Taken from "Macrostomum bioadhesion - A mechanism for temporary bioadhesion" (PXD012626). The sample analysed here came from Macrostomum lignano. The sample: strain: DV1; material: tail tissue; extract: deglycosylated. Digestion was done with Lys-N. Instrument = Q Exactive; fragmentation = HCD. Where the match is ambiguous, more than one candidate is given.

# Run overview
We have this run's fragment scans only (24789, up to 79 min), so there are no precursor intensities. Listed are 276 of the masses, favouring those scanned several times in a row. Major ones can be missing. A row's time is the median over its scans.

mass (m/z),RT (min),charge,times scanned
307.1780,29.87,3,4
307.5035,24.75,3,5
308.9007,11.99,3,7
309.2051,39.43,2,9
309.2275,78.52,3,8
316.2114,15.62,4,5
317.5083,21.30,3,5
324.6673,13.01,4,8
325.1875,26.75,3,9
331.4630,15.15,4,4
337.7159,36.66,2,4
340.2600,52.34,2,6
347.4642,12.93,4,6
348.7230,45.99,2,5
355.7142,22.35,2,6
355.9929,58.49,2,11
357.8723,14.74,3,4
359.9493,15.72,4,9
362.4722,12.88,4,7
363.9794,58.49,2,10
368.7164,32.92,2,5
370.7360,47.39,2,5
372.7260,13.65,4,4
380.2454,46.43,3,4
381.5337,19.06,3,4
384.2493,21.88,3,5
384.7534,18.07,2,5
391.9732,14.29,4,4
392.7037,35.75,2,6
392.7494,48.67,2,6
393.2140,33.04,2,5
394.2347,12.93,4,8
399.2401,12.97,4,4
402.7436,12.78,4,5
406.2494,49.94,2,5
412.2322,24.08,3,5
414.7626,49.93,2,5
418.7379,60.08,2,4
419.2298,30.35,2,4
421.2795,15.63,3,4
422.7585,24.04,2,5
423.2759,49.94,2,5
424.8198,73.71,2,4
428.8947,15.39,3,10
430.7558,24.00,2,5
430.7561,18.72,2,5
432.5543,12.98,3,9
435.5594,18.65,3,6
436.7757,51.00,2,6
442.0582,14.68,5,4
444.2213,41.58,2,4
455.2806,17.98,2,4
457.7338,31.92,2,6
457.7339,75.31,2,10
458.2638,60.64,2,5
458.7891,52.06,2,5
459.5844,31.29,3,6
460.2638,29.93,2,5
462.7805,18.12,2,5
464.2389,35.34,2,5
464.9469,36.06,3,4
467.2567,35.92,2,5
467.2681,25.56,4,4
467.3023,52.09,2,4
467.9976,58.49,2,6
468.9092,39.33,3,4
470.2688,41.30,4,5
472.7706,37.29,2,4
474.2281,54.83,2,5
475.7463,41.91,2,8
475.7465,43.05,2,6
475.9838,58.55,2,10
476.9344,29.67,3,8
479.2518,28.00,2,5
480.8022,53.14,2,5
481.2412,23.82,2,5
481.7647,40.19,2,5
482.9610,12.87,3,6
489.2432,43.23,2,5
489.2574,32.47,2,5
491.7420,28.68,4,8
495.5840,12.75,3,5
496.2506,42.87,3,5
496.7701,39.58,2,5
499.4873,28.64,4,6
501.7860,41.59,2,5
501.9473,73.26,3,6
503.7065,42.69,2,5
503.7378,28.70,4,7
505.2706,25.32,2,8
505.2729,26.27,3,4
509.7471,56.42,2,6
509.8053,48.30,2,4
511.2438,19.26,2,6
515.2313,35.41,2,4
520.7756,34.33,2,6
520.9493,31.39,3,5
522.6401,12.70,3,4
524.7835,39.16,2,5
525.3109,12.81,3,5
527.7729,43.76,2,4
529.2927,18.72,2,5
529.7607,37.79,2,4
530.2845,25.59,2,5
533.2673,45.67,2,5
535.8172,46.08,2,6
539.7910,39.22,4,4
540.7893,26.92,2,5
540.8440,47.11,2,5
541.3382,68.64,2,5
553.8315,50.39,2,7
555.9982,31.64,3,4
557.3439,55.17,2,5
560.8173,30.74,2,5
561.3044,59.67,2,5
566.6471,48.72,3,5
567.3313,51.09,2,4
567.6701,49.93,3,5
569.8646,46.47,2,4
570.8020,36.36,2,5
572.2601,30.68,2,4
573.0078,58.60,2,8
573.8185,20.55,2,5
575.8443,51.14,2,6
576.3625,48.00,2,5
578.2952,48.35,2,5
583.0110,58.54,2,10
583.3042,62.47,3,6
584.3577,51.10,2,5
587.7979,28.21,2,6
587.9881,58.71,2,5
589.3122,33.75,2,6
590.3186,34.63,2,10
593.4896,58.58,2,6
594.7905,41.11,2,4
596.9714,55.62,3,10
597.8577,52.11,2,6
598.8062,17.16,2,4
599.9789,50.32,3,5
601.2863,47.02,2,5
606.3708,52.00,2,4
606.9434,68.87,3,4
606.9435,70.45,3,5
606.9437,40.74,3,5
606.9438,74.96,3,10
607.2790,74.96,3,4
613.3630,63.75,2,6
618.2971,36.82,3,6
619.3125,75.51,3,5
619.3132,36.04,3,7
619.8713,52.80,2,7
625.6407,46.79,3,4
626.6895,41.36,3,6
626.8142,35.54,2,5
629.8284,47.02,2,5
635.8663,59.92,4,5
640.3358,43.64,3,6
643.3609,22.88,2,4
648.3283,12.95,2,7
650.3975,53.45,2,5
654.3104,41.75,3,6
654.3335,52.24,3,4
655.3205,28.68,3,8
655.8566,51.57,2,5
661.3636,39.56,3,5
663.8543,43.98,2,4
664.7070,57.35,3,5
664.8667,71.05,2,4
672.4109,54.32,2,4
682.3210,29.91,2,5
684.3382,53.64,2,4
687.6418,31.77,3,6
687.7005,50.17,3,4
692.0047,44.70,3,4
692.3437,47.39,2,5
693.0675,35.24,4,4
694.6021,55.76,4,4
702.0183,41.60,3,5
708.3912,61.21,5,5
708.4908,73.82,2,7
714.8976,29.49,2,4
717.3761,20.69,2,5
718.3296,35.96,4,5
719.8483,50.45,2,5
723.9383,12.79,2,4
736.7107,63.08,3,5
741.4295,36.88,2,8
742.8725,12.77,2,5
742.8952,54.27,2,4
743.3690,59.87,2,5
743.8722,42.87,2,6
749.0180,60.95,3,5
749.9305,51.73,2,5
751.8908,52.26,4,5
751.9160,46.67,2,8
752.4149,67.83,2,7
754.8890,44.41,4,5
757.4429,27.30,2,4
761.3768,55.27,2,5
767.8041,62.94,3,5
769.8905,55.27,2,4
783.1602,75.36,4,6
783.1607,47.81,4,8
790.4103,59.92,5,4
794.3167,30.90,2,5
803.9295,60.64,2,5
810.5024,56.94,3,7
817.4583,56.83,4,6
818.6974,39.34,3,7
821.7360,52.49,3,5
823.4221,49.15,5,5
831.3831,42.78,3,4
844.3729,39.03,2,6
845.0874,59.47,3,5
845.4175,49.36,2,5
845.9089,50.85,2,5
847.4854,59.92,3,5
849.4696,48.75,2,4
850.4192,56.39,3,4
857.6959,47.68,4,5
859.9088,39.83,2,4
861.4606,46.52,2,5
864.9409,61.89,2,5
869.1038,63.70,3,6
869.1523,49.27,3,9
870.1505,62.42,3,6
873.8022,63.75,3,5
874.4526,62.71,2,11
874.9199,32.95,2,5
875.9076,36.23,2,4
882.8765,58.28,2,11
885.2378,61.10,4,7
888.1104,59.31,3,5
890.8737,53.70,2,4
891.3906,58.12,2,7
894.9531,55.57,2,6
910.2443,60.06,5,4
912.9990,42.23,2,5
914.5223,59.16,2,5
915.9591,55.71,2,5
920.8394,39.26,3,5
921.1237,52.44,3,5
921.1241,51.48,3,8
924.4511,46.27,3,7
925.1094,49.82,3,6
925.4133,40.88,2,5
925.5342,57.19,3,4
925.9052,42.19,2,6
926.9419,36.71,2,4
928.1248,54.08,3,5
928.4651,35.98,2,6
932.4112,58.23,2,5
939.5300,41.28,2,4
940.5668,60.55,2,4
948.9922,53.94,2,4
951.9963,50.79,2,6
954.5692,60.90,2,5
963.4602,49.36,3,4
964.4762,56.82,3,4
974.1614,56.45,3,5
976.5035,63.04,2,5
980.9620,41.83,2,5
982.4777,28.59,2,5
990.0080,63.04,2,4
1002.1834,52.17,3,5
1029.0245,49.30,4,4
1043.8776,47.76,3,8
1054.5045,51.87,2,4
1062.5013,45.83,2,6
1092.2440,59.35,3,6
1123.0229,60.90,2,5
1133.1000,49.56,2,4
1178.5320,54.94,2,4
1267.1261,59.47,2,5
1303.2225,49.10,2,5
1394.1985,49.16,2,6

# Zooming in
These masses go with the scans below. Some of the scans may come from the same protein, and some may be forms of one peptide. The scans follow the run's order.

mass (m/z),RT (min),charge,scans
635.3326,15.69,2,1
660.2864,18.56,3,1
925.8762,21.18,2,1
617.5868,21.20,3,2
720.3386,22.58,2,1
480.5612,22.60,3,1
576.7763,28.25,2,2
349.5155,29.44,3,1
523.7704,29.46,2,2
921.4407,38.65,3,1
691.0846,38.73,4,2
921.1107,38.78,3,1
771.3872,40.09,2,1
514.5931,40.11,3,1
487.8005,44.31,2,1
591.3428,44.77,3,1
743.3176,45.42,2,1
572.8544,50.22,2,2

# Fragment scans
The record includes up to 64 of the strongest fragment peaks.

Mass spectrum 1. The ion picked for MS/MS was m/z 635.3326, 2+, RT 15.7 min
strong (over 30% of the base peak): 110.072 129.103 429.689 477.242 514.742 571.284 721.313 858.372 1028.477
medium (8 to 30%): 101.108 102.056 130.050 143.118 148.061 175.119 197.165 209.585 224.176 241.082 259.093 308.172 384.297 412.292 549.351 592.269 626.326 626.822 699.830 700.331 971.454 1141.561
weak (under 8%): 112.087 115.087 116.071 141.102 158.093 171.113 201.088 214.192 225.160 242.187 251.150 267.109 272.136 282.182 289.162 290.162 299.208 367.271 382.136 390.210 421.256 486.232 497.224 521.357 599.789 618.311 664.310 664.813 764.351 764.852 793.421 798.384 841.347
Fragment annotation:
- 101.108: a1
- 102.056: E immonium
- 110.072: H immonium
- 112.087: R-17 immonium
- 143.118: internal LG-28
- 158.093: y1-17
- 171.113: internal LG
- 175.119: y1
- 214.192: a2
- 224.176: b2-18
- 225.160: b2-17
- 242.187: b2
- 251.150: internal IH
- 267.109: internal HE
- 272.136: y2-17
- 282.182: b3-17
- 289.162: y2
- 299.208: b3
- 308.172: internal GIH
- 382.136: internal HED
- 384.297: a4
- 390.210: y3
- 412.292: b4
- 421.256: internal LGIH
- 429.689: y7(2+)
- 477.242: y4
- 486.232: y8(2+)
- 514.742: y9(2+)
- 521.357: a5
- 549.351: b5
- 571.284: y10(2+)
- 592.269: y5
- 626.326: parent-18(2+)
- 626.822: parent-17(2+)
- 721.313: y6
- 793.421: b7
- 841.347: y7-17
- 858.372: y7
- 971.454: y8
- 1028.477: y9
- 1141.561: y10
Proposed sequence: KLGIHEDSTNR (confidence 0.99)

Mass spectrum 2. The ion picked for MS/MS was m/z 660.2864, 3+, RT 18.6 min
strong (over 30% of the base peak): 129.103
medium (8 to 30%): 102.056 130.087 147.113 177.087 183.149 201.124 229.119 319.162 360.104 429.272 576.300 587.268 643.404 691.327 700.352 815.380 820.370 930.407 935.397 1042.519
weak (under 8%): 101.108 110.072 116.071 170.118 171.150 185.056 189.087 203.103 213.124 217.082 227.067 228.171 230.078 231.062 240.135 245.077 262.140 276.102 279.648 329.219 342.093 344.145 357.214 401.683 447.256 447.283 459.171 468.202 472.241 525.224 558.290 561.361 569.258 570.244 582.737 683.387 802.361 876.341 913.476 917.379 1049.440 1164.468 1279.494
Fragment annotation:
- 101.108: a1
- 102.056: E immonium
- 129.103: y1-18
- 130.087: y1-17
- 147.113: y1
- 201.124: internal VE-28
- 217.082: internal ED-28
- 227.067: internal ED-18
- 228.171: b2
- 229.119: internal VE
- 230.078: internal DN
- 231.062: internal DD
- 245.077: internal ED
- 262.140: y2
- 279.648: y5-18(2+)
- 319.162: y3
- 329.219: a3
- 342.093: internal EDD-18
- 344.145: internal VED
- 357.214: b3
- 360.104: internal EDD
- 401.683: y7-18(2+)
- 447.256: y4
- 459.171: internal VEDD
- 468.202: y8(2+)
- 472.241: b4
- 525.224: y9(2+)
- 558.290: y5-18
- 569.258: b5-18
- 570.244: b5-17
- 576.300: y5
- 582.737: y10(2+)
- 587.268: b5
- 691.327: y6
- 700.352: b6
- 802.361: y7-18
- 815.380: b7
- 820.370: y7
- 876.341: y15(2+)
- 917.379: y8-18
- 930.407: b8
- 935.397: y8
- 1049.440: y9
- 1164.468: y10
- 1279.494: y11
Proposed sequence: KVEDDLDDNDEDEKGDK (confidence 0.99)

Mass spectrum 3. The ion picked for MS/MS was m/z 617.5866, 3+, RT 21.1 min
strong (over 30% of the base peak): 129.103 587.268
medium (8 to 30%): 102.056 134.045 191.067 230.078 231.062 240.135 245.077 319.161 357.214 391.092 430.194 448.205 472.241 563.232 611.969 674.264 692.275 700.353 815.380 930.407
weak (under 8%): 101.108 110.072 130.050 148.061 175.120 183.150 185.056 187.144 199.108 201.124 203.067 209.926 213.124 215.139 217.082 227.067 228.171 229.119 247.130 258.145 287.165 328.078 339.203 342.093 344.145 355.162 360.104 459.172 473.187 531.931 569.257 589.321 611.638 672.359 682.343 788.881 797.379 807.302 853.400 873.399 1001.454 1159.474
Compared with scan 2, the neutral mass is about 128.10 Da lighter. Recurring here: scan 2's b2, b3, b4, b5, b6, b7 and b8. Moved by the same mass: scan 2's y2 to 134.045 (y1 here), y3 to 191.067 (y2 here), y4 to 319.161 (y3 here), y5 to 448.205 (y4 here), y6 to 563.232 (y5 here).
Fragment annotation:
- 101.108: a1
- 102.056: E immonium
- 134.045: y1
- 191.067: y2
- 201.124: internal VE-28
- 203.067: internal DD-28
- 217.082: internal ED-28
- 227.067: internal ED-18
- 228.171: b2
- 229.119: internal VE
- 230.078: internal DN
- 231.062: internal DD
- 240.135: internal EK-18
- 245.077: internal ED
- 258.145: internal EK
- 319.161: y3
- 339.203: b3-18
- 342.093: internal EDD-18
- 344.145: internal VED
- 357.214: b3
- 360.104: internal EDD
- 430.194: y4-18
- 448.205: y4
- 459.172: internal VEDD
- 472.241: b4
- 473.187: internal EDDL
- 563.232: y5
- 569.257: b5-18
- 587.268: b5
- 672.359: a6
- 674.264: y6-18
- 682.343: b6-18
- 692.275: y6
- 700.353: b6
- 807.302: y7
- 815.380: b7
- 930.407: b8
- 1159.474: b10
Proposed sequence: KVEDDLDDNDEDEKGD (confidence 0.99)

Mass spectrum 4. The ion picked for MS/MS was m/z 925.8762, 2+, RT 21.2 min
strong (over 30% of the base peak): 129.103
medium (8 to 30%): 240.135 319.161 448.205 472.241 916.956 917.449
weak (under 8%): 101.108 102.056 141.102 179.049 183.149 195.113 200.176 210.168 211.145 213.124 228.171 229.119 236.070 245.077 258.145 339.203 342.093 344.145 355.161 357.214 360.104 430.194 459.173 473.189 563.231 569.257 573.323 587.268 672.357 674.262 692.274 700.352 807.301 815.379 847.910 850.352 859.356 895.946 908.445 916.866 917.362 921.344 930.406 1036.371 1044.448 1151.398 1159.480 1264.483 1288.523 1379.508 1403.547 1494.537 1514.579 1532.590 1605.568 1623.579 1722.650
Same neutral mass as scan 3, in a different charge state and at about the same time. Recurring here: scan 3's b7, b8, b10, y3, y4, y5, y6 and y7.
Fragment annotation:
- 101.108: a1
- 102.056: E immonium
- 200.176: a2
- 211.145: b2-17
- 228.171: b2
- 229.119: internal VE
- 240.135: internal EK-18
- 245.077: internal ED
- 258.145: internal EK
- 319.161: y3
- 339.203: b3-18
- 342.093: internal EDD-18
- 344.145: internal VED
- 357.214: b3
- 360.104: internal EDD
- 430.194: y4-18
- 448.205: y4
- 459.173: internal VEDD
- 472.241: b4
- 473.189: internal EDDL
- 563.231: y5
- 569.257: b5-18
- 587.268: b5
- 672.357: a6
- 674.262: y6-18
- 692.274: y6
- 700.352: b6
- 807.301: y7
- 815.379: b7
- 850.352: b15-18(2+)
- 859.356: b15(2+)
- 916.866: parent-18(2+)
- 917.362: parent-17(2+)
- 921.344: y8
- 930.406: b8
- 1036.371: y9
- 1044.448: b9
- 1151.398: y10
- 1159.480: b10
- 1264.483: y11
- 1288.523: b11
- 1379.508: y12
- 1403.547: b12
- 1494.537: y13
- 1514.579: b13-18
- 1532.590: b13
- 1605.568: y14-18
- 1623.579: y14
- 1722.650: y15
Proposed sequence: KVEDDLDDNDEDEKGD (confidence 0.99)

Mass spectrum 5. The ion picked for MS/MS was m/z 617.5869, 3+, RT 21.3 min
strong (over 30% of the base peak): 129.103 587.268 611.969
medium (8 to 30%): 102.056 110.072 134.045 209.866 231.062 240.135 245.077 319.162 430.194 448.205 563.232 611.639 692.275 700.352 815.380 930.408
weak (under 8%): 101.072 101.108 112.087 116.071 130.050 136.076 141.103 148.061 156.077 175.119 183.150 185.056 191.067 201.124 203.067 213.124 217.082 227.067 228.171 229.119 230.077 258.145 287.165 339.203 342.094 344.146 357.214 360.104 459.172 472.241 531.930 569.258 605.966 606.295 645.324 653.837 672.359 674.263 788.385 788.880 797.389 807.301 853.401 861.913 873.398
Same precursor as scan 3 and at about the same time. Recurring here: that scan's b8, y1, y2, y3, y4, y5, y6 and y7.
Fragment annotation:
- 101.108: a1
- 102.056: E immonium
- 134.045: y1
- 191.067: y2
- 228.171: b2
- 319.162: y3
- 339.203: b3-18
- 342.094: internal EDD-18
- 344.146: internal VED
- 357.214: b3
- 360.104: internal EDD
- 430.194: y4-18
- 448.205: y4
- 459.172: internal VEDD
- 472.241: b4
- 563.232: y5
- 569.258: b5-18
- 587.268: b5
- 672.359: a6
- 674.263: y6-18
- 692.275: y6
- 700.352: b6
- 807.301: y7
- 815.380: b7
- 930.408: b8
Proposed sequence: KVEDDLDDNDEDEKGD (confidence 0.99)

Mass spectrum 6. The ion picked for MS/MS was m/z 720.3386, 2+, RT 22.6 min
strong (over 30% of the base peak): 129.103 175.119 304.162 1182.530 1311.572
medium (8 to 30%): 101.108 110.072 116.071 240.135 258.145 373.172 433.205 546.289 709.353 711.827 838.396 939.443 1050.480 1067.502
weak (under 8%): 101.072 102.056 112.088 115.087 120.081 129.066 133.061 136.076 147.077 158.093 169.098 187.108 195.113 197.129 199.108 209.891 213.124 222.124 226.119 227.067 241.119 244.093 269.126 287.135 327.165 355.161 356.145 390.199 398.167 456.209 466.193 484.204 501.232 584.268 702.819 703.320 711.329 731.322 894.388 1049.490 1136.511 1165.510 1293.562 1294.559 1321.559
Fragment annotation:
- 101.072: Q immonium
- 101.108: a1
- 102.056: E immonium
- 112.088: R-17 immonium
- 136.076: Y immonium
- 158.093: y1-17
- 175.119: y1
- 240.135: b2-18
- 241.119: b2-17
- 244.093: internal DQ
- 258.145: b2
- 287.135: y2-17
- 304.162: y2
- 355.161: b3-18
- 356.145: b3-17
- 373.172: b3
- 433.205: y3
- 484.204: b4-17
- 501.232: b4
- 546.289: y4
- 584.268: b5-18
- 709.353: y5
- 711.329: parent-18(2+)
- 711.827: parent-17(2+)
- 731.322: b6
- 838.396: y6
- 894.388: b7
- 939.443: y7
- 1049.490: y8-18
- 1050.480: y8-17
- 1067.502: y8
- 1136.511: b9
- 1165.510: y9-17
- 1182.530: y9
- 1293.562: y10-18
- 1294.559: y10-18 13C
- 1311.572: y10
Proposed sequence: KEDQTEYIEER (confidence 0.50); else KEDQTEYLEER (confidence 0.50)

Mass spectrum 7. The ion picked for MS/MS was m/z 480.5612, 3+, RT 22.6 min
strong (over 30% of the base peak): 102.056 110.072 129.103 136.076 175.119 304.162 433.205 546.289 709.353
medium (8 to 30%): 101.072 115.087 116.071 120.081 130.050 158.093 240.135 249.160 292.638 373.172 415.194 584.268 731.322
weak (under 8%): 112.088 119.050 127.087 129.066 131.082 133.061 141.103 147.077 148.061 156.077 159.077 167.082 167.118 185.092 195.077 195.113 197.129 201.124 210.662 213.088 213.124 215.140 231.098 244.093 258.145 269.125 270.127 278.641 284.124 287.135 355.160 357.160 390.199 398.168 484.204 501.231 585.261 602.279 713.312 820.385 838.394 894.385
Fragment annotation:
- 101.072: Q immonium
- 102.056: E immonium
- 112.088: R-17 immonium
- 136.076: Y immonium
- 158.093: y1-17
- 175.119: y1
- 213.088: internal TE-18
- 231.098: internal TE
- 240.135: b2-18
- 244.093: internal DQ
- 258.145: b2
- 287.135: y2-17
- 292.638: b5-18(2+)
- 304.162: y2
- 355.160: b3-18
- 357.160: b6-18(2+)
- 373.172: b3
- 415.194: y3-18
- 433.205: y3
- 484.204: b4-17
- 501.231: b4
- 546.289: y4
- 584.268: b5-18
- 602.279: b5
- 709.353: y5
- 713.312: b6-18
- 731.322: b6
- 820.385: y6-18
- 838.394: y6
- 894.385: b7
Proposed sequence: KEDQTEYIEER (confidence 0.50); else KEDQTEYLEER (confidence 0.50)

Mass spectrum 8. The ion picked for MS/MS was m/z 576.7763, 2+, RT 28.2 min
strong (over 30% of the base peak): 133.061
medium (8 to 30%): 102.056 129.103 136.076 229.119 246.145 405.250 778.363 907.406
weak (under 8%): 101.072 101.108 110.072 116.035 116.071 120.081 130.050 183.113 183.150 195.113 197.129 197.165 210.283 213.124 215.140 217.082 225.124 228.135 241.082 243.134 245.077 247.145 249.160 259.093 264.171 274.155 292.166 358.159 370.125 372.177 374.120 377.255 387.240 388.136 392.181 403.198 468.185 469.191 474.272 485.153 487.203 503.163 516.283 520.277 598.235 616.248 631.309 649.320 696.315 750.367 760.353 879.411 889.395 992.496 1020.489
Fragment annotation:
- 101.108: a1
- 102.056: E immonium
- 116.035: y1-17
- 133.061: y1
- 136.076: Y immonium
- 215.140: internal EL-28
- 217.082: internal DE-28
- 225.124: internal EL-18
- 228.135: y2-18
- 229.119: y2-17
- 241.082: internal EE-18
- 243.134: internal EL
- 245.077: internal DE
- 246.145: y2
- 259.093: internal EE
- 264.171: a2
- 274.155: b2-18
- 292.166: b2
- 358.159: y3-17
- 370.125: internal EEE-18
- 372.177: internal EEL
- 374.120: internal DEE
- 377.255: a3
- 387.240: b3-18
- 388.136: internal EEE
- 392.181: internal YID
- 405.250: b3
- 487.203: y4-17
- 503.163: internal DEEE
- 520.277: b4
- 616.248: y5-17
- 631.309: b5-18
- 649.320: b5
- 750.367: a6
- 760.353: b6-18
- 778.363: b6
- 879.411: a7
- 889.395: b7-18
- 907.406: b7
- 992.496: a8
- 1020.489: b8
Proposed sequence: KYIDEEELN (confidence 0.99)

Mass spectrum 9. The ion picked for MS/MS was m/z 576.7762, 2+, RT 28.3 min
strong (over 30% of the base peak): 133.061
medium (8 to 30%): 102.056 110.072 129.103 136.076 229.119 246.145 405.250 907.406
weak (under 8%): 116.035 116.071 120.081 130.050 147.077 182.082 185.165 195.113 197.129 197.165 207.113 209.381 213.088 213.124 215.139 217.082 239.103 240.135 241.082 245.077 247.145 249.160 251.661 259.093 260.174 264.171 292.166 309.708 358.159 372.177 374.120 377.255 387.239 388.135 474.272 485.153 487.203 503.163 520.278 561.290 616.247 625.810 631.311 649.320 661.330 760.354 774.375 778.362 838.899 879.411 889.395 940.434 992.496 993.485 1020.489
The same precursor as scan 8 and at about the same time. Shared peaks include scan 8's b3, b4, b5, b6, b7, b8, y1 and y2.
Fragment annotation:
- 102.056: E immonium
- 116.035: y1-17
- 133.061: y1
- 136.076: Y immonium
- 217.082: internal DE-28
- 229.119: y2-17
- 241.082: internal EE-18
- 245.077: internal DE
- 246.145: y2
- 259.093: internal EE
- 264.171: a2
- 292.166: b2
- 358.159: y3-17
- 372.177: internal EEL
- 374.120: internal DEE
- 377.255: a3
- 387.239: b3-18
- 388.135: internal EEE
- 405.250: b3
- 487.203: y4-17
- 503.163: internal DEEE
- 520.278: b4
- 616.247: y5-17
- 631.311: b5-18
- 649.320: b5
- 760.354: b6-18
- 778.362: b6
- 879.411: a7
- 889.395: b7-18
- 907.406: b7
- 992.496: a8
- 1020.489: b8
Proposed sequence: KYIDEEELN (confidence 0.99)

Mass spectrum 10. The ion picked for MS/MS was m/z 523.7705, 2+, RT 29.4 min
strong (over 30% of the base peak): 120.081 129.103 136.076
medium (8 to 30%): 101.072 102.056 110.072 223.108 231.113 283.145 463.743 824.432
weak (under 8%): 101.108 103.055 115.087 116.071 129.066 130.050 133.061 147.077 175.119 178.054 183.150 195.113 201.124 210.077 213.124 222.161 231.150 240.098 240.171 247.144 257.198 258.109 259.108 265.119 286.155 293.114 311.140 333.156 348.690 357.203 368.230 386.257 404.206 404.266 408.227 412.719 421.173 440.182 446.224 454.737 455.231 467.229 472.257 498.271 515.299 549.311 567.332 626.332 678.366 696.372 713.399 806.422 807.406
Fragment annotation:
- 101.072: Q immonium
- 101.108: a1
- 102.056: E immonium
- 120.081: F immonium
- 136.076: Y immonium
- 223.108: y2
- 240.098: internal EQ-18
- 240.171: b2-17
- 257.198: b2
- 258.109: internal EQ
- 265.119: internal YE-28
- 283.145: internal FY-28
- 293.114: internal YE
- 311.140: internal FY
- 333.156: y3-18
- 348.690: b5(2+)
- 386.257: b3-18
- 404.206: b6-17(2+)
- 404.266: b3
- 412.719: b6(2+)
- 421.173: internal YEQ
- 440.182: internal FYE
- 567.332: b4
- 678.366: b5-18
- 696.372: b5
- 806.422: b6-18
- 807.406: b6-17
- 824.432: b6
Proposed sequence: KKFYEQFG (confidence 0.99)

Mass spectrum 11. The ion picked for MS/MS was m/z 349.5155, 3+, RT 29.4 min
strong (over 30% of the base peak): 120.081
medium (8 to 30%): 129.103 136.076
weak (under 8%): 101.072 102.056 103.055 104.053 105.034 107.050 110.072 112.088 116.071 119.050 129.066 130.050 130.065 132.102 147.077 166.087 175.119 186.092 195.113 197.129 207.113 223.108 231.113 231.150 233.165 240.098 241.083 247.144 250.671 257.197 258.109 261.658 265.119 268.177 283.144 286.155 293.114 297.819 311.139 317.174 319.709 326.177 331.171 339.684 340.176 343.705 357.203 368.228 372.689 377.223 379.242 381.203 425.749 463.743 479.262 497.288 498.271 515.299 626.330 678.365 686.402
Fragment annotation: none made
Proposed sequence: no reliable match

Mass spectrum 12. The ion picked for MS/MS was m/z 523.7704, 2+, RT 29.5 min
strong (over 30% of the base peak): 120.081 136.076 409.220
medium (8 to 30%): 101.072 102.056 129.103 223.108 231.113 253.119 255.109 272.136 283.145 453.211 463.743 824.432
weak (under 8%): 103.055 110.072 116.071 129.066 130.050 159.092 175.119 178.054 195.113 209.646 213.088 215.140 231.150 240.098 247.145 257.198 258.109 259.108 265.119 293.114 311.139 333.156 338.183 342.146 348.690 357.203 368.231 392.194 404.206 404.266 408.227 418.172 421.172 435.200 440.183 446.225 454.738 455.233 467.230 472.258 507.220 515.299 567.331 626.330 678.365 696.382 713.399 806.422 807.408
The same precursor as scan 10 and at about the same time. Recurring here: that scan's b2, b3, b4, b5(2+), b6 and y2.
Fragment annotation:
- 101.072: Q immonium
- 102.056: E immonium
- 120.081: F immonium
- 136.076: Y immonium
- 223.108: y2
- 257.198: b2
- 333.156: y3-18
- 348.690: b5(2+)
- 404.206: b6-17(2+)
- 404.266: b3
- 421.172: internal YEQ
- 440.183: internal FYE
- 567.331: b4
- 678.365: b5-18
- 806.422: b6-18
- 807.408: b6-17
- 824.432: b6
Proposed sequence: KKFYEQFG (confidence 0.99)

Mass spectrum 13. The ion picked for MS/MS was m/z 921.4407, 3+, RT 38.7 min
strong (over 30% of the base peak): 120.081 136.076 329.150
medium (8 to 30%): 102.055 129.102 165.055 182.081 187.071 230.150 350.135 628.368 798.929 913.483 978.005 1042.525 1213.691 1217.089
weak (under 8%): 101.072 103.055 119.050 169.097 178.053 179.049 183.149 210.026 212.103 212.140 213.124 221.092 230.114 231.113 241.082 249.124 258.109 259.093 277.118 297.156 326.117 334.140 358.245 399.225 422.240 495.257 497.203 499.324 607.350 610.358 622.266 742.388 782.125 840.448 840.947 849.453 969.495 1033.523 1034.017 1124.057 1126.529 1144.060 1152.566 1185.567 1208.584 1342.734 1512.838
Fragment annotation:
- 101.072: Q immonium
- 102.055: E immonium
- 120.081: F immonium
- 136.076: Y immonium
- 182.081: y1
- 187.071: internal GE
- 212.103: internal TQ-18
- 212.140: b2-18
- 213.124: b2-17
- 221.092: internal YG
- 230.114: internal TQ
- 230.150: b2
- 241.082: internal EE-18
- 249.124: internal EF-28
- 258.109: internal QE
- 259.093: internal EE
- 277.118: internal EF
- 329.150: y2
- 334.140: internal GEF
- 350.135: internal EYG
- 358.245: b3
- 497.203: y4-18
- 742.388: b12(2+)
- 798.929: b13(2+)
- 840.448: b14-18(2+)
- 840.947: b14-17(2+)
- 849.453: b14(2+)
- 913.483: b15(2+)
- 969.495: b16-17(2+)
- 978.005: b16(2+)
- 1033.523: b17-18(2+)
- 1034.017: b17-17(2+)
- 1042.525: b17(2+)
- 1124.057: b18(2+)
- 1144.060: b19-17(2+)
- 1152.566: b19(2+)
- 1208.584: b20-17(2+)
- 1217.089: b20(2+)
Proposed sequence: KTKPIWTRNQDDITQEEYGEFY as its M+1 isotope (confidence 0.99)

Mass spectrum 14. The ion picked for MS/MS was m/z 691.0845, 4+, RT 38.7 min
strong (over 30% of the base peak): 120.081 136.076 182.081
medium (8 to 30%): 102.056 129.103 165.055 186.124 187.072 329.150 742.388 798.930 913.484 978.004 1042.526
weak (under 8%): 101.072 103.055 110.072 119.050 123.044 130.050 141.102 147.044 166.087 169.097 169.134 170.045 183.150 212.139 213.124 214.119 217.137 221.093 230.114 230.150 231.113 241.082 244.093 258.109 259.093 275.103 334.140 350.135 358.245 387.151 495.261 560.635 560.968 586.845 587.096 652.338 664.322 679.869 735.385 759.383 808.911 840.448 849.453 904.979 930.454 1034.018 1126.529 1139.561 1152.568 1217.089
Fragment annotation:
- 101.072: Q immonium
- 102.056: E immonium
- 120.081: F immonium
- 136.076: Y immonium
- 182.081: y1
- 187.072: internal GE
- 212.139: b2-18
- 213.124: b2-17
- 221.093: internal YG
- 230.114: internal TQ
- 230.150: b2
- 241.082: internal EE-18
- 244.093: internal QD
- 258.109: internal QE
- 259.093: internal EE
- 329.150: y2
- 334.140: internal GEF
- 350.135: internal EYG
- 358.245: b3
- 387.151: internal QEE
- 495.261: b12(3+)
- 652.338: b16(3+)
- 742.388: b12(2+)
- 798.930: b13(2+)
- 840.448: b14-18(2+)
- 849.453: b14(2+)
- 913.484: b15(2+)
- 978.004: b16(2+)
- 1034.018: b17-17(2+)
- 1042.526: b17(2+)
- 1152.568: b19(2+)
- 1217.089: b20(2+)
Proposed sequence: KTKPIWTRNQDDITQEEYGEFY (confidence 0.99)

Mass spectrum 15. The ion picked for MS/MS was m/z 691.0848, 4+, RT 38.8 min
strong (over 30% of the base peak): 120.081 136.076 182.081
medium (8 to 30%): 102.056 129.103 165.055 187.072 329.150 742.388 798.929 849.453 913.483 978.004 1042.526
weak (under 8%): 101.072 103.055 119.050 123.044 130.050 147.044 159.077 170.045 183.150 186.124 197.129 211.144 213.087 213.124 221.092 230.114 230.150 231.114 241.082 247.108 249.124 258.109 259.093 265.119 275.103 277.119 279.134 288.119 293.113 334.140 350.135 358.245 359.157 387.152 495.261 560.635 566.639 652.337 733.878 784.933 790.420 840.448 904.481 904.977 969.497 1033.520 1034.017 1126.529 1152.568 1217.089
Same precursor as scan 14 and at about the same time. Recurring here: scan 14's b15(2+), b16(2+), b16(3+), b17(2+), b19(2+), b20(2+), y1 and y2.
Fragment annotation:
- 101.072: Q immonium
- 102.056: E immonium
- 120.081: F immonium
- 136.076: Y immonium
- 159.077: internal GE-28
- 182.081: y1
- 183.150: internal PI-28
- 187.072: internal GE
- 211.144: internal PI
- 213.124: b2-17
- 221.092: internal YG
- 230.114: internal TQ
- 230.150: b2
- 241.082: internal EE-18
- 249.124: internal EF-28
- 258.109: internal QE
- 259.093: internal EE
- 265.119: internal EY-28
- 275.103: internal EY-18
- 277.119: internal EF
- 293.113: internal EY
- 329.150: y2
- 334.140: internal GEF
- 350.135: internal EYG
- 358.245: b3
- 359.157: internal TQE
- 387.152: internal QEE
- 495.261: b12(3+)
- 566.639: b14(3+)
- 652.337: b16(3+)
- 733.878: b12-17(2+)
- 742.388: b12(2+)
- 790.420: b13-17(2+)
- 798.929: b13(2+)
- 840.448: b14-18(2+)
- 849.453: b14(2+)
- 904.481: b15-18(2+)
- 904.977: b15-17(2+)
- 913.483: b15(2+)
- 969.497: b16-17(2+)
- 978.004: b16(2+)
- 1033.520: b17-18(2+)
- 1034.017: b17-17(2+)
- 1042.526: b17(2+)
- 1152.568: b19(2+)
- 1217.089: b20(2+)
Proposed sequence: KTKPIWTRNQDDITQEEYGEFY (confidence 0.99)

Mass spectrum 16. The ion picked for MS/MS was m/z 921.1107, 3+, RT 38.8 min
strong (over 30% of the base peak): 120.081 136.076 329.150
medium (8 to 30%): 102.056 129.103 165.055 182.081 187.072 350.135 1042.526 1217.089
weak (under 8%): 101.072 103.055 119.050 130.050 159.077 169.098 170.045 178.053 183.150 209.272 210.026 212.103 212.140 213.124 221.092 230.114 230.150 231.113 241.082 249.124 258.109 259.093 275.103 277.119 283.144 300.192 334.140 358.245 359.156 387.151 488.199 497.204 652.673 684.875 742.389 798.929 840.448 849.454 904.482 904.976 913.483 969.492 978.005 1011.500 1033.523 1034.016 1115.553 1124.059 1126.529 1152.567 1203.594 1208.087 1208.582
Same neutral mass as scan 15, in a different charge state and at about the same time. Recurring here: scan 15's b14(2+), b15(2+), b16(2+), b17(2+), b19(2+), b20(2+), y1 and y2.
Fragment annotation:
- 101.072: Q immonium
- 102.056: E immonium
- 120.081: F immonium
- 136.076: Y immonium
- 159.077: internal GE-28
- 182.081: y1
- 187.072: internal GE
- 212.103: internal TQ-18
- 212.140: b2-18
- 213.124: b2-17
- 221.092: internal YG
- 230.114: internal TQ
- 230.150: b2
- 241.082: internal EE-18
- 249.124: internal EF-28
- 258.109: internal QE
- 259.093: internal EE
- 277.119: internal EF
- 329.150: y2
- 334.140: internal GEF
- 350.135: internal EYG
- 358.245: b3
- 359.156: internal TQE
- 387.151: internal QEE
- 488.199: internal TQEE
- 497.204: y4-18
- 684.875: b11(2+)
- 742.389: b12(2+)
- 798.929: b13(2+)
- 840.448: b14-18(2+)
- 849.454: b14(2+)
- 904.482: b15-18(2+)
- 904.976: b15-17(2+)
- 913.483: b15(2+)
- 969.492: b16-17(2+)
- 978.005: b16(2+)
- 1033.523: b17-18(2+)
- 1034.016: b17-17(2+)
- 1042.526: b17(2+)
- 1115.553: b18-17(2+)
- 1124.059: b18(2+)
- 1152.567: b19(2+)
- 1208.087: b20-18(2+)
- 1208.582: b20-17(2+)
- 1217.089: b20(2+)
Proposed sequence: KTKPIWTRNQDDITQEEYGEFY (confidence 0.99)

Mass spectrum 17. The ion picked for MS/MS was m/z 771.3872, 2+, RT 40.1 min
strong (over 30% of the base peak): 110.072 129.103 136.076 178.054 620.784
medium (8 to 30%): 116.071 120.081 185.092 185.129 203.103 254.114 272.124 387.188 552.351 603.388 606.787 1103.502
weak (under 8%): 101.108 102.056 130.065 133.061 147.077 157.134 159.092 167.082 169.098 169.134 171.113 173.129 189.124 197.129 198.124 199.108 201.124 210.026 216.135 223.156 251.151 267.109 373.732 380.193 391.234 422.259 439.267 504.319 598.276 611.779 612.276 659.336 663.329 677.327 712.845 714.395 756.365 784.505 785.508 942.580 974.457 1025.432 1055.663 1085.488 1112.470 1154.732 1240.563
Fragment annotation:
- 101.108: a1
- 102.056: E immonium
- 110.072: H immonium
- 159.092: W immonium
- 171.113: y2-18
- 189.124: y2
- 198.124: b2-18
- 199.108: b2-17
- 216.135: b2
- 380.193: internal EHL
- 439.267: y4
- 598.276: y10-18(2+)
- 611.779: b10-18(2+)
- 612.276: b10-17(2+)
- 620.784: b10(2+)
- 659.336: b6
- 677.327: b11(2+)
- 712.845: b12(2+)
- 974.457: b8
- 1085.488: b9-18
- 1103.502: b9
- 1240.563: b10
Proposed sequence: KSLTNDWEEHLAV (confidence 0.99)

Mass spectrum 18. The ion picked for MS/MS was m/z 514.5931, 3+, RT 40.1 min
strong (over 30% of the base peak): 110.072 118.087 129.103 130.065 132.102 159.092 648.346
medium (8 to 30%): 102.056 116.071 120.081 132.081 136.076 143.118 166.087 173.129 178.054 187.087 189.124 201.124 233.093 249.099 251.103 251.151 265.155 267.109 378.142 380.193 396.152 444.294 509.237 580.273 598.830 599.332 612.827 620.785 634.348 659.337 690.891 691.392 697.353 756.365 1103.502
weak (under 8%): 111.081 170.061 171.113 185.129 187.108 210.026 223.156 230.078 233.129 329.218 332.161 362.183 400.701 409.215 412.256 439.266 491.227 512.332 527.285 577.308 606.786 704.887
The same neutral mass as scan 17, in a different charge state and at about the same time. Recurring here: scan 17's b6, b9, b10(2+), y2 and y4.
Fragment annotation:
- 102.056: E immonium
- 110.072: H immonium
- 118.087: y1
- 159.092: W immonium
- 171.113: y2-18
- 189.124: y2
- 329.218: b3
- 362.183: internal EHL-18
- 378.142: internal EEH-18
- 380.193: internal EHL
- 396.152: internal EEH
- 412.256: b4-18
- 439.266: y4
- 509.237: internal EEHL
- 527.285: b5-17
- 620.785: b10(2+)
- 659.337: b6
- 697.353: y6
- 1103.502: b9
Proposed sequence: KSLTNDWEEHLAV (confidence 0.99)

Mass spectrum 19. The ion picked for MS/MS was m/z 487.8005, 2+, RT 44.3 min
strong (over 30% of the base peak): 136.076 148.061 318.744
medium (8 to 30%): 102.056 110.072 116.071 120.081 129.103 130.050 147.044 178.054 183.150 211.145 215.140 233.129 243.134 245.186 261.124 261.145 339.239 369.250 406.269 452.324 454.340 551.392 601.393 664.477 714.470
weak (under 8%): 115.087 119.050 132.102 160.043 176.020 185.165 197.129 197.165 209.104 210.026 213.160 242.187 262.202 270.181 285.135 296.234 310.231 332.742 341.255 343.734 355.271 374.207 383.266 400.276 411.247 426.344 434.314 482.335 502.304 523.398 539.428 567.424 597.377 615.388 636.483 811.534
Fragment annotation:
- 102.056: E immonium
- 130.050: y1-18
- 136.076: Y immonium
- 148.061: y1
- 183.150: internal PI-28
- 185.165: internal LV-28
- 211.145: internal PI
- 213.160: internal LV
- 233.129: a2
- 242.187: internal IK
- 243.134: y2-18
- 261.124: b2
- 261.145: y2
- 339.239: internal PIK
- 341.255: internal KLV
- 355.271: internal IKL
- 374.207: b3
- 406.269: y7(2+)
- 452.324: internal PIKL
- 454.340: internal IKLV
- 502.304: b4
- 551.392: internal PIKLV
- 597.377: b5-18
- 601.393: y5
- 615.388: b5
- 664.477: internal PIKLVL
- 811.534: y7
Proposed sequence: YPIKLVLE (confidence 0.99)

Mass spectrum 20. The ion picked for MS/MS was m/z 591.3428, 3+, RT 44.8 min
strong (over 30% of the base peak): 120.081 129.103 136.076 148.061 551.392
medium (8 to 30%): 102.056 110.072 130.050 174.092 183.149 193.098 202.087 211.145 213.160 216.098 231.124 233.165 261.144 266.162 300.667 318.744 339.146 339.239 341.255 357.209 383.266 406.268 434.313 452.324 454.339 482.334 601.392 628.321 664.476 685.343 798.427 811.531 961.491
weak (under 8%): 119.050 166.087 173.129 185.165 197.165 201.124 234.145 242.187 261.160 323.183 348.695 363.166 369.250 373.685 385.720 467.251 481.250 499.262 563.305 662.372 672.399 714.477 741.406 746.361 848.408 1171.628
Compared with scan 19, this peptide measures about 797.42 Da heavier. Recurring here: scan 19's y1, y2, y5, y7 and y7(2+). Shifted by that mass: that scan's b3 to 1171.628 (b10 here).
Fragment annotation:
- 102.056: E immonium
- 110.072: H immonium
- 120.081: F immonium
- 130.050: y1-18
- 136.076: Y immonium
- 148.061: y1
- 183.149: internal PI-28
- 185.165: internal LV-28
- 211.145: internal PI
- 213.160: internal LV
- 216.098: internal SQ
- 233.165: internal FI-28
- 242.187: internal IK
- 261.144: y2
- 261.160: internal FI
- 266.162: b2
- 339.239: internal PIK
- 341.255: internal KLV
- 363.166: internal SQF
- 406.268: y7(2+)
- 452.324: internal PIKL
- 454.339: internal IKLV
- 481.250: b4
- 551.392: internal PIKLV
- 601.392: y5
- 628.321: b5
- 664.476: internal PIKLVL
- 714.477: y6
- 741.406: b6
- 798.427: b7
- 811.531: y7
- 961.491: b8
- 1171.628: b10
Proposed sequence: KHSQFIGYPIKLVLE (confidence 0.99)

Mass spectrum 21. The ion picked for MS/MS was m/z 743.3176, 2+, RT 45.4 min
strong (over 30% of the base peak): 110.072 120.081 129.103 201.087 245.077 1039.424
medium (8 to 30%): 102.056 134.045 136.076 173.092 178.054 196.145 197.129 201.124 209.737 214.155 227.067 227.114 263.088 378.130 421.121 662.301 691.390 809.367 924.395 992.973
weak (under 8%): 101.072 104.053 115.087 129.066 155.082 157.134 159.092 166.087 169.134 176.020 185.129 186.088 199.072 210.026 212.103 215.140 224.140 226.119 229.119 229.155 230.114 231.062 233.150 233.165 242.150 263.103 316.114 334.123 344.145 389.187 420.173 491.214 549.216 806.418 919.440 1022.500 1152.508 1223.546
Fragment annotation:
- 102.056: E immonium
- 104.053: M immonium
- 120.081: F immonium
- 134.045: y1
- 245.077: y2-18
- 263.088: y2
- 316.114: y3-18
- 334.123: y3
- 344.145: internal DDI
- 378.130: internal FDD
- 420.173: b3
- 421.121: internal C(+57.02)ME
- 491.214: internal LFDD
- 549.216: b4
- 662.301: b5
- 809.367: b6
- 924.395: b7
- 1039.424: b8
- 1152.508: b9
- 1223.546: b10
Proposed sequence: KC(+57.02)MELFDDIAED (confidence 0.99)

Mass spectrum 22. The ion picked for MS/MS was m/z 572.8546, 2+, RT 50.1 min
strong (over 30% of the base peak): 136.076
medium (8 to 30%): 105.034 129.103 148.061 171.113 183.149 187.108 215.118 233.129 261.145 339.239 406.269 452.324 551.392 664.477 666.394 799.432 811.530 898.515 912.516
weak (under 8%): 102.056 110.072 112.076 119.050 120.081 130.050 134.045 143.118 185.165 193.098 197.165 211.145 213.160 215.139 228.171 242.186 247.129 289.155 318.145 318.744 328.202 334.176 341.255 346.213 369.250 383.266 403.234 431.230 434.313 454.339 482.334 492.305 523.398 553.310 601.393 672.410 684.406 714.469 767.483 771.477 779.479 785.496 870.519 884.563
Compared with scan 19, the neutral mass is about 170.11 Da heavier. Recurring here: that scan's y1, y2, y5, y7 and y7(2+). Shifted by that mass: scan 19's b2 to 431.230 (b4 here), b4 to 672.410 (b6 here), b5 to 785.496 (b7 here).
Fragment annotation:
- 102.056: E immonium
- 130.050: y1-18
- 136.076: Y immonium
- 143.118: a2
- 148.061: y1
- 171.113: b2
- 183.149: internal PI-28
- 185.165: internal LV-28
- 211.145: internal PI
- 213.160: internal LV
- 242.186: internal IK
- 261.145: y2
- 318.145: internal GYP
- 334.176: b3
- 339.239: internal PIK
- 341.255: internal KLV
- 403.234: a4
- 406.269: y7(2+)
- 431.230: b4
- 452.324: internal PIKL
- 454.339: internal IKLV
- 551.392: internal PIKLV
- 601.393: y5
- 664.477: internal PIKLVL
- 672.410: b6
- 767.483: b7-18
- 785.496: b7
- 811.530: y7
- 884.563: b8
Proposed sequence: IGYPIKLVLE (confidence 0.99)

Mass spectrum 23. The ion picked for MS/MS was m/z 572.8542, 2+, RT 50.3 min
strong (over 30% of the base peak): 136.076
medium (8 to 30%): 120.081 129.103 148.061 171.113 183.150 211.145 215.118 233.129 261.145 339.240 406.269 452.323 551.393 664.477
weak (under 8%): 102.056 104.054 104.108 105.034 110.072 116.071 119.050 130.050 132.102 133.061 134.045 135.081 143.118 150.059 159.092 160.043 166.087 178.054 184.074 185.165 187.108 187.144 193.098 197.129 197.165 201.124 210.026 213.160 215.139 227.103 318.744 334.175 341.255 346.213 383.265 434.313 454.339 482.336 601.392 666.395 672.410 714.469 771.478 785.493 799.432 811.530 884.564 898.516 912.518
The same precursor as scan 22 and at about the same time. Shared peaks include scan 22's b6, b7, b8, y1, y2, y5, y7 and y7(2+).
Fragment annotation:
- 102.056: E immonium
- 130.050: y1-18
- 136.076: Y immonium
- 143.118: a2
- 148.061: y1
- 171.113: b2
- 261.145: y2
- 334.175: b3
- 339.240: internal PIK
- 341.255: internal KLV
- 406.269: y7(2+)
- 452.323: internal PIKL
- 454.339: internal IKLV
- 551.393: internal PIKLV
- 601.392: y5
- 664.477: internal PIKLVL
- 672.410: b6
- 785.493: b7
- 811.530: y7
- 884.564: b8
Proposed sequence: IGYPIKLVLE (confidence 0.99)

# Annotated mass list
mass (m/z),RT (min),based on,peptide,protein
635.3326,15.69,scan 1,KLGIHEDSTNR,hsp90
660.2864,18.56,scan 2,KVEDDLDDNDEDEKGDK,hsp90
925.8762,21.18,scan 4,KVEDDLDDNDEDEKGD,hsp90
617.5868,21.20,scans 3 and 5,KVEDDLDDNDEDEKGD,hsp90
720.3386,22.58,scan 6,KEDQTEYIEER (I or L uncertain),hsp90
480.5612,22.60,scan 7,KEDQTEYIEER (I or L uncertain),hsp90
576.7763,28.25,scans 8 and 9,KYIDEEELN,hsp90
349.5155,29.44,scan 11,unknown,-
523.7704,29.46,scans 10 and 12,KKFYEQFG,hsp90
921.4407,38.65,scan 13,KTKPIWTRNQDDITQEEYGEFY as its M+1 isotope,hsp90
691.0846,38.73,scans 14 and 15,KTKPIWTRNQDDITQEEYGEFY,hsp90
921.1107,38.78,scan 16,KTKPIWTRNQDDITQEEYGEFY,hsp90
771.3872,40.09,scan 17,KSLTNDWEEHLAV,hsp90
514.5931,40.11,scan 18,KSLTNDWEEHLAV,hsp90
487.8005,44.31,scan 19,YPIKLVLE,hsp90
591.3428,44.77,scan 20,KHSQFIGYPIKLVLE,hsp90
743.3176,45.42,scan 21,KC(+57.02)MELFDDIAED,hsp90
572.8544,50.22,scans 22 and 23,IGYPIKLVLE,hsp90

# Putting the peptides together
- Scans 1, 2, 3, 4, 5, 6, 7, 8, 9, 10, 12, 13, 14, 15, 16, 17, 18, 19, 20, 21, 22 and 23: 12 peptides of Heat shock protein 90 (hsp90, A0A0M4HFL9). These scans cover residues 180-190, 198-212, 244-260, 269-312, 405-416, 421-428 and 432-442 of its 720 residues.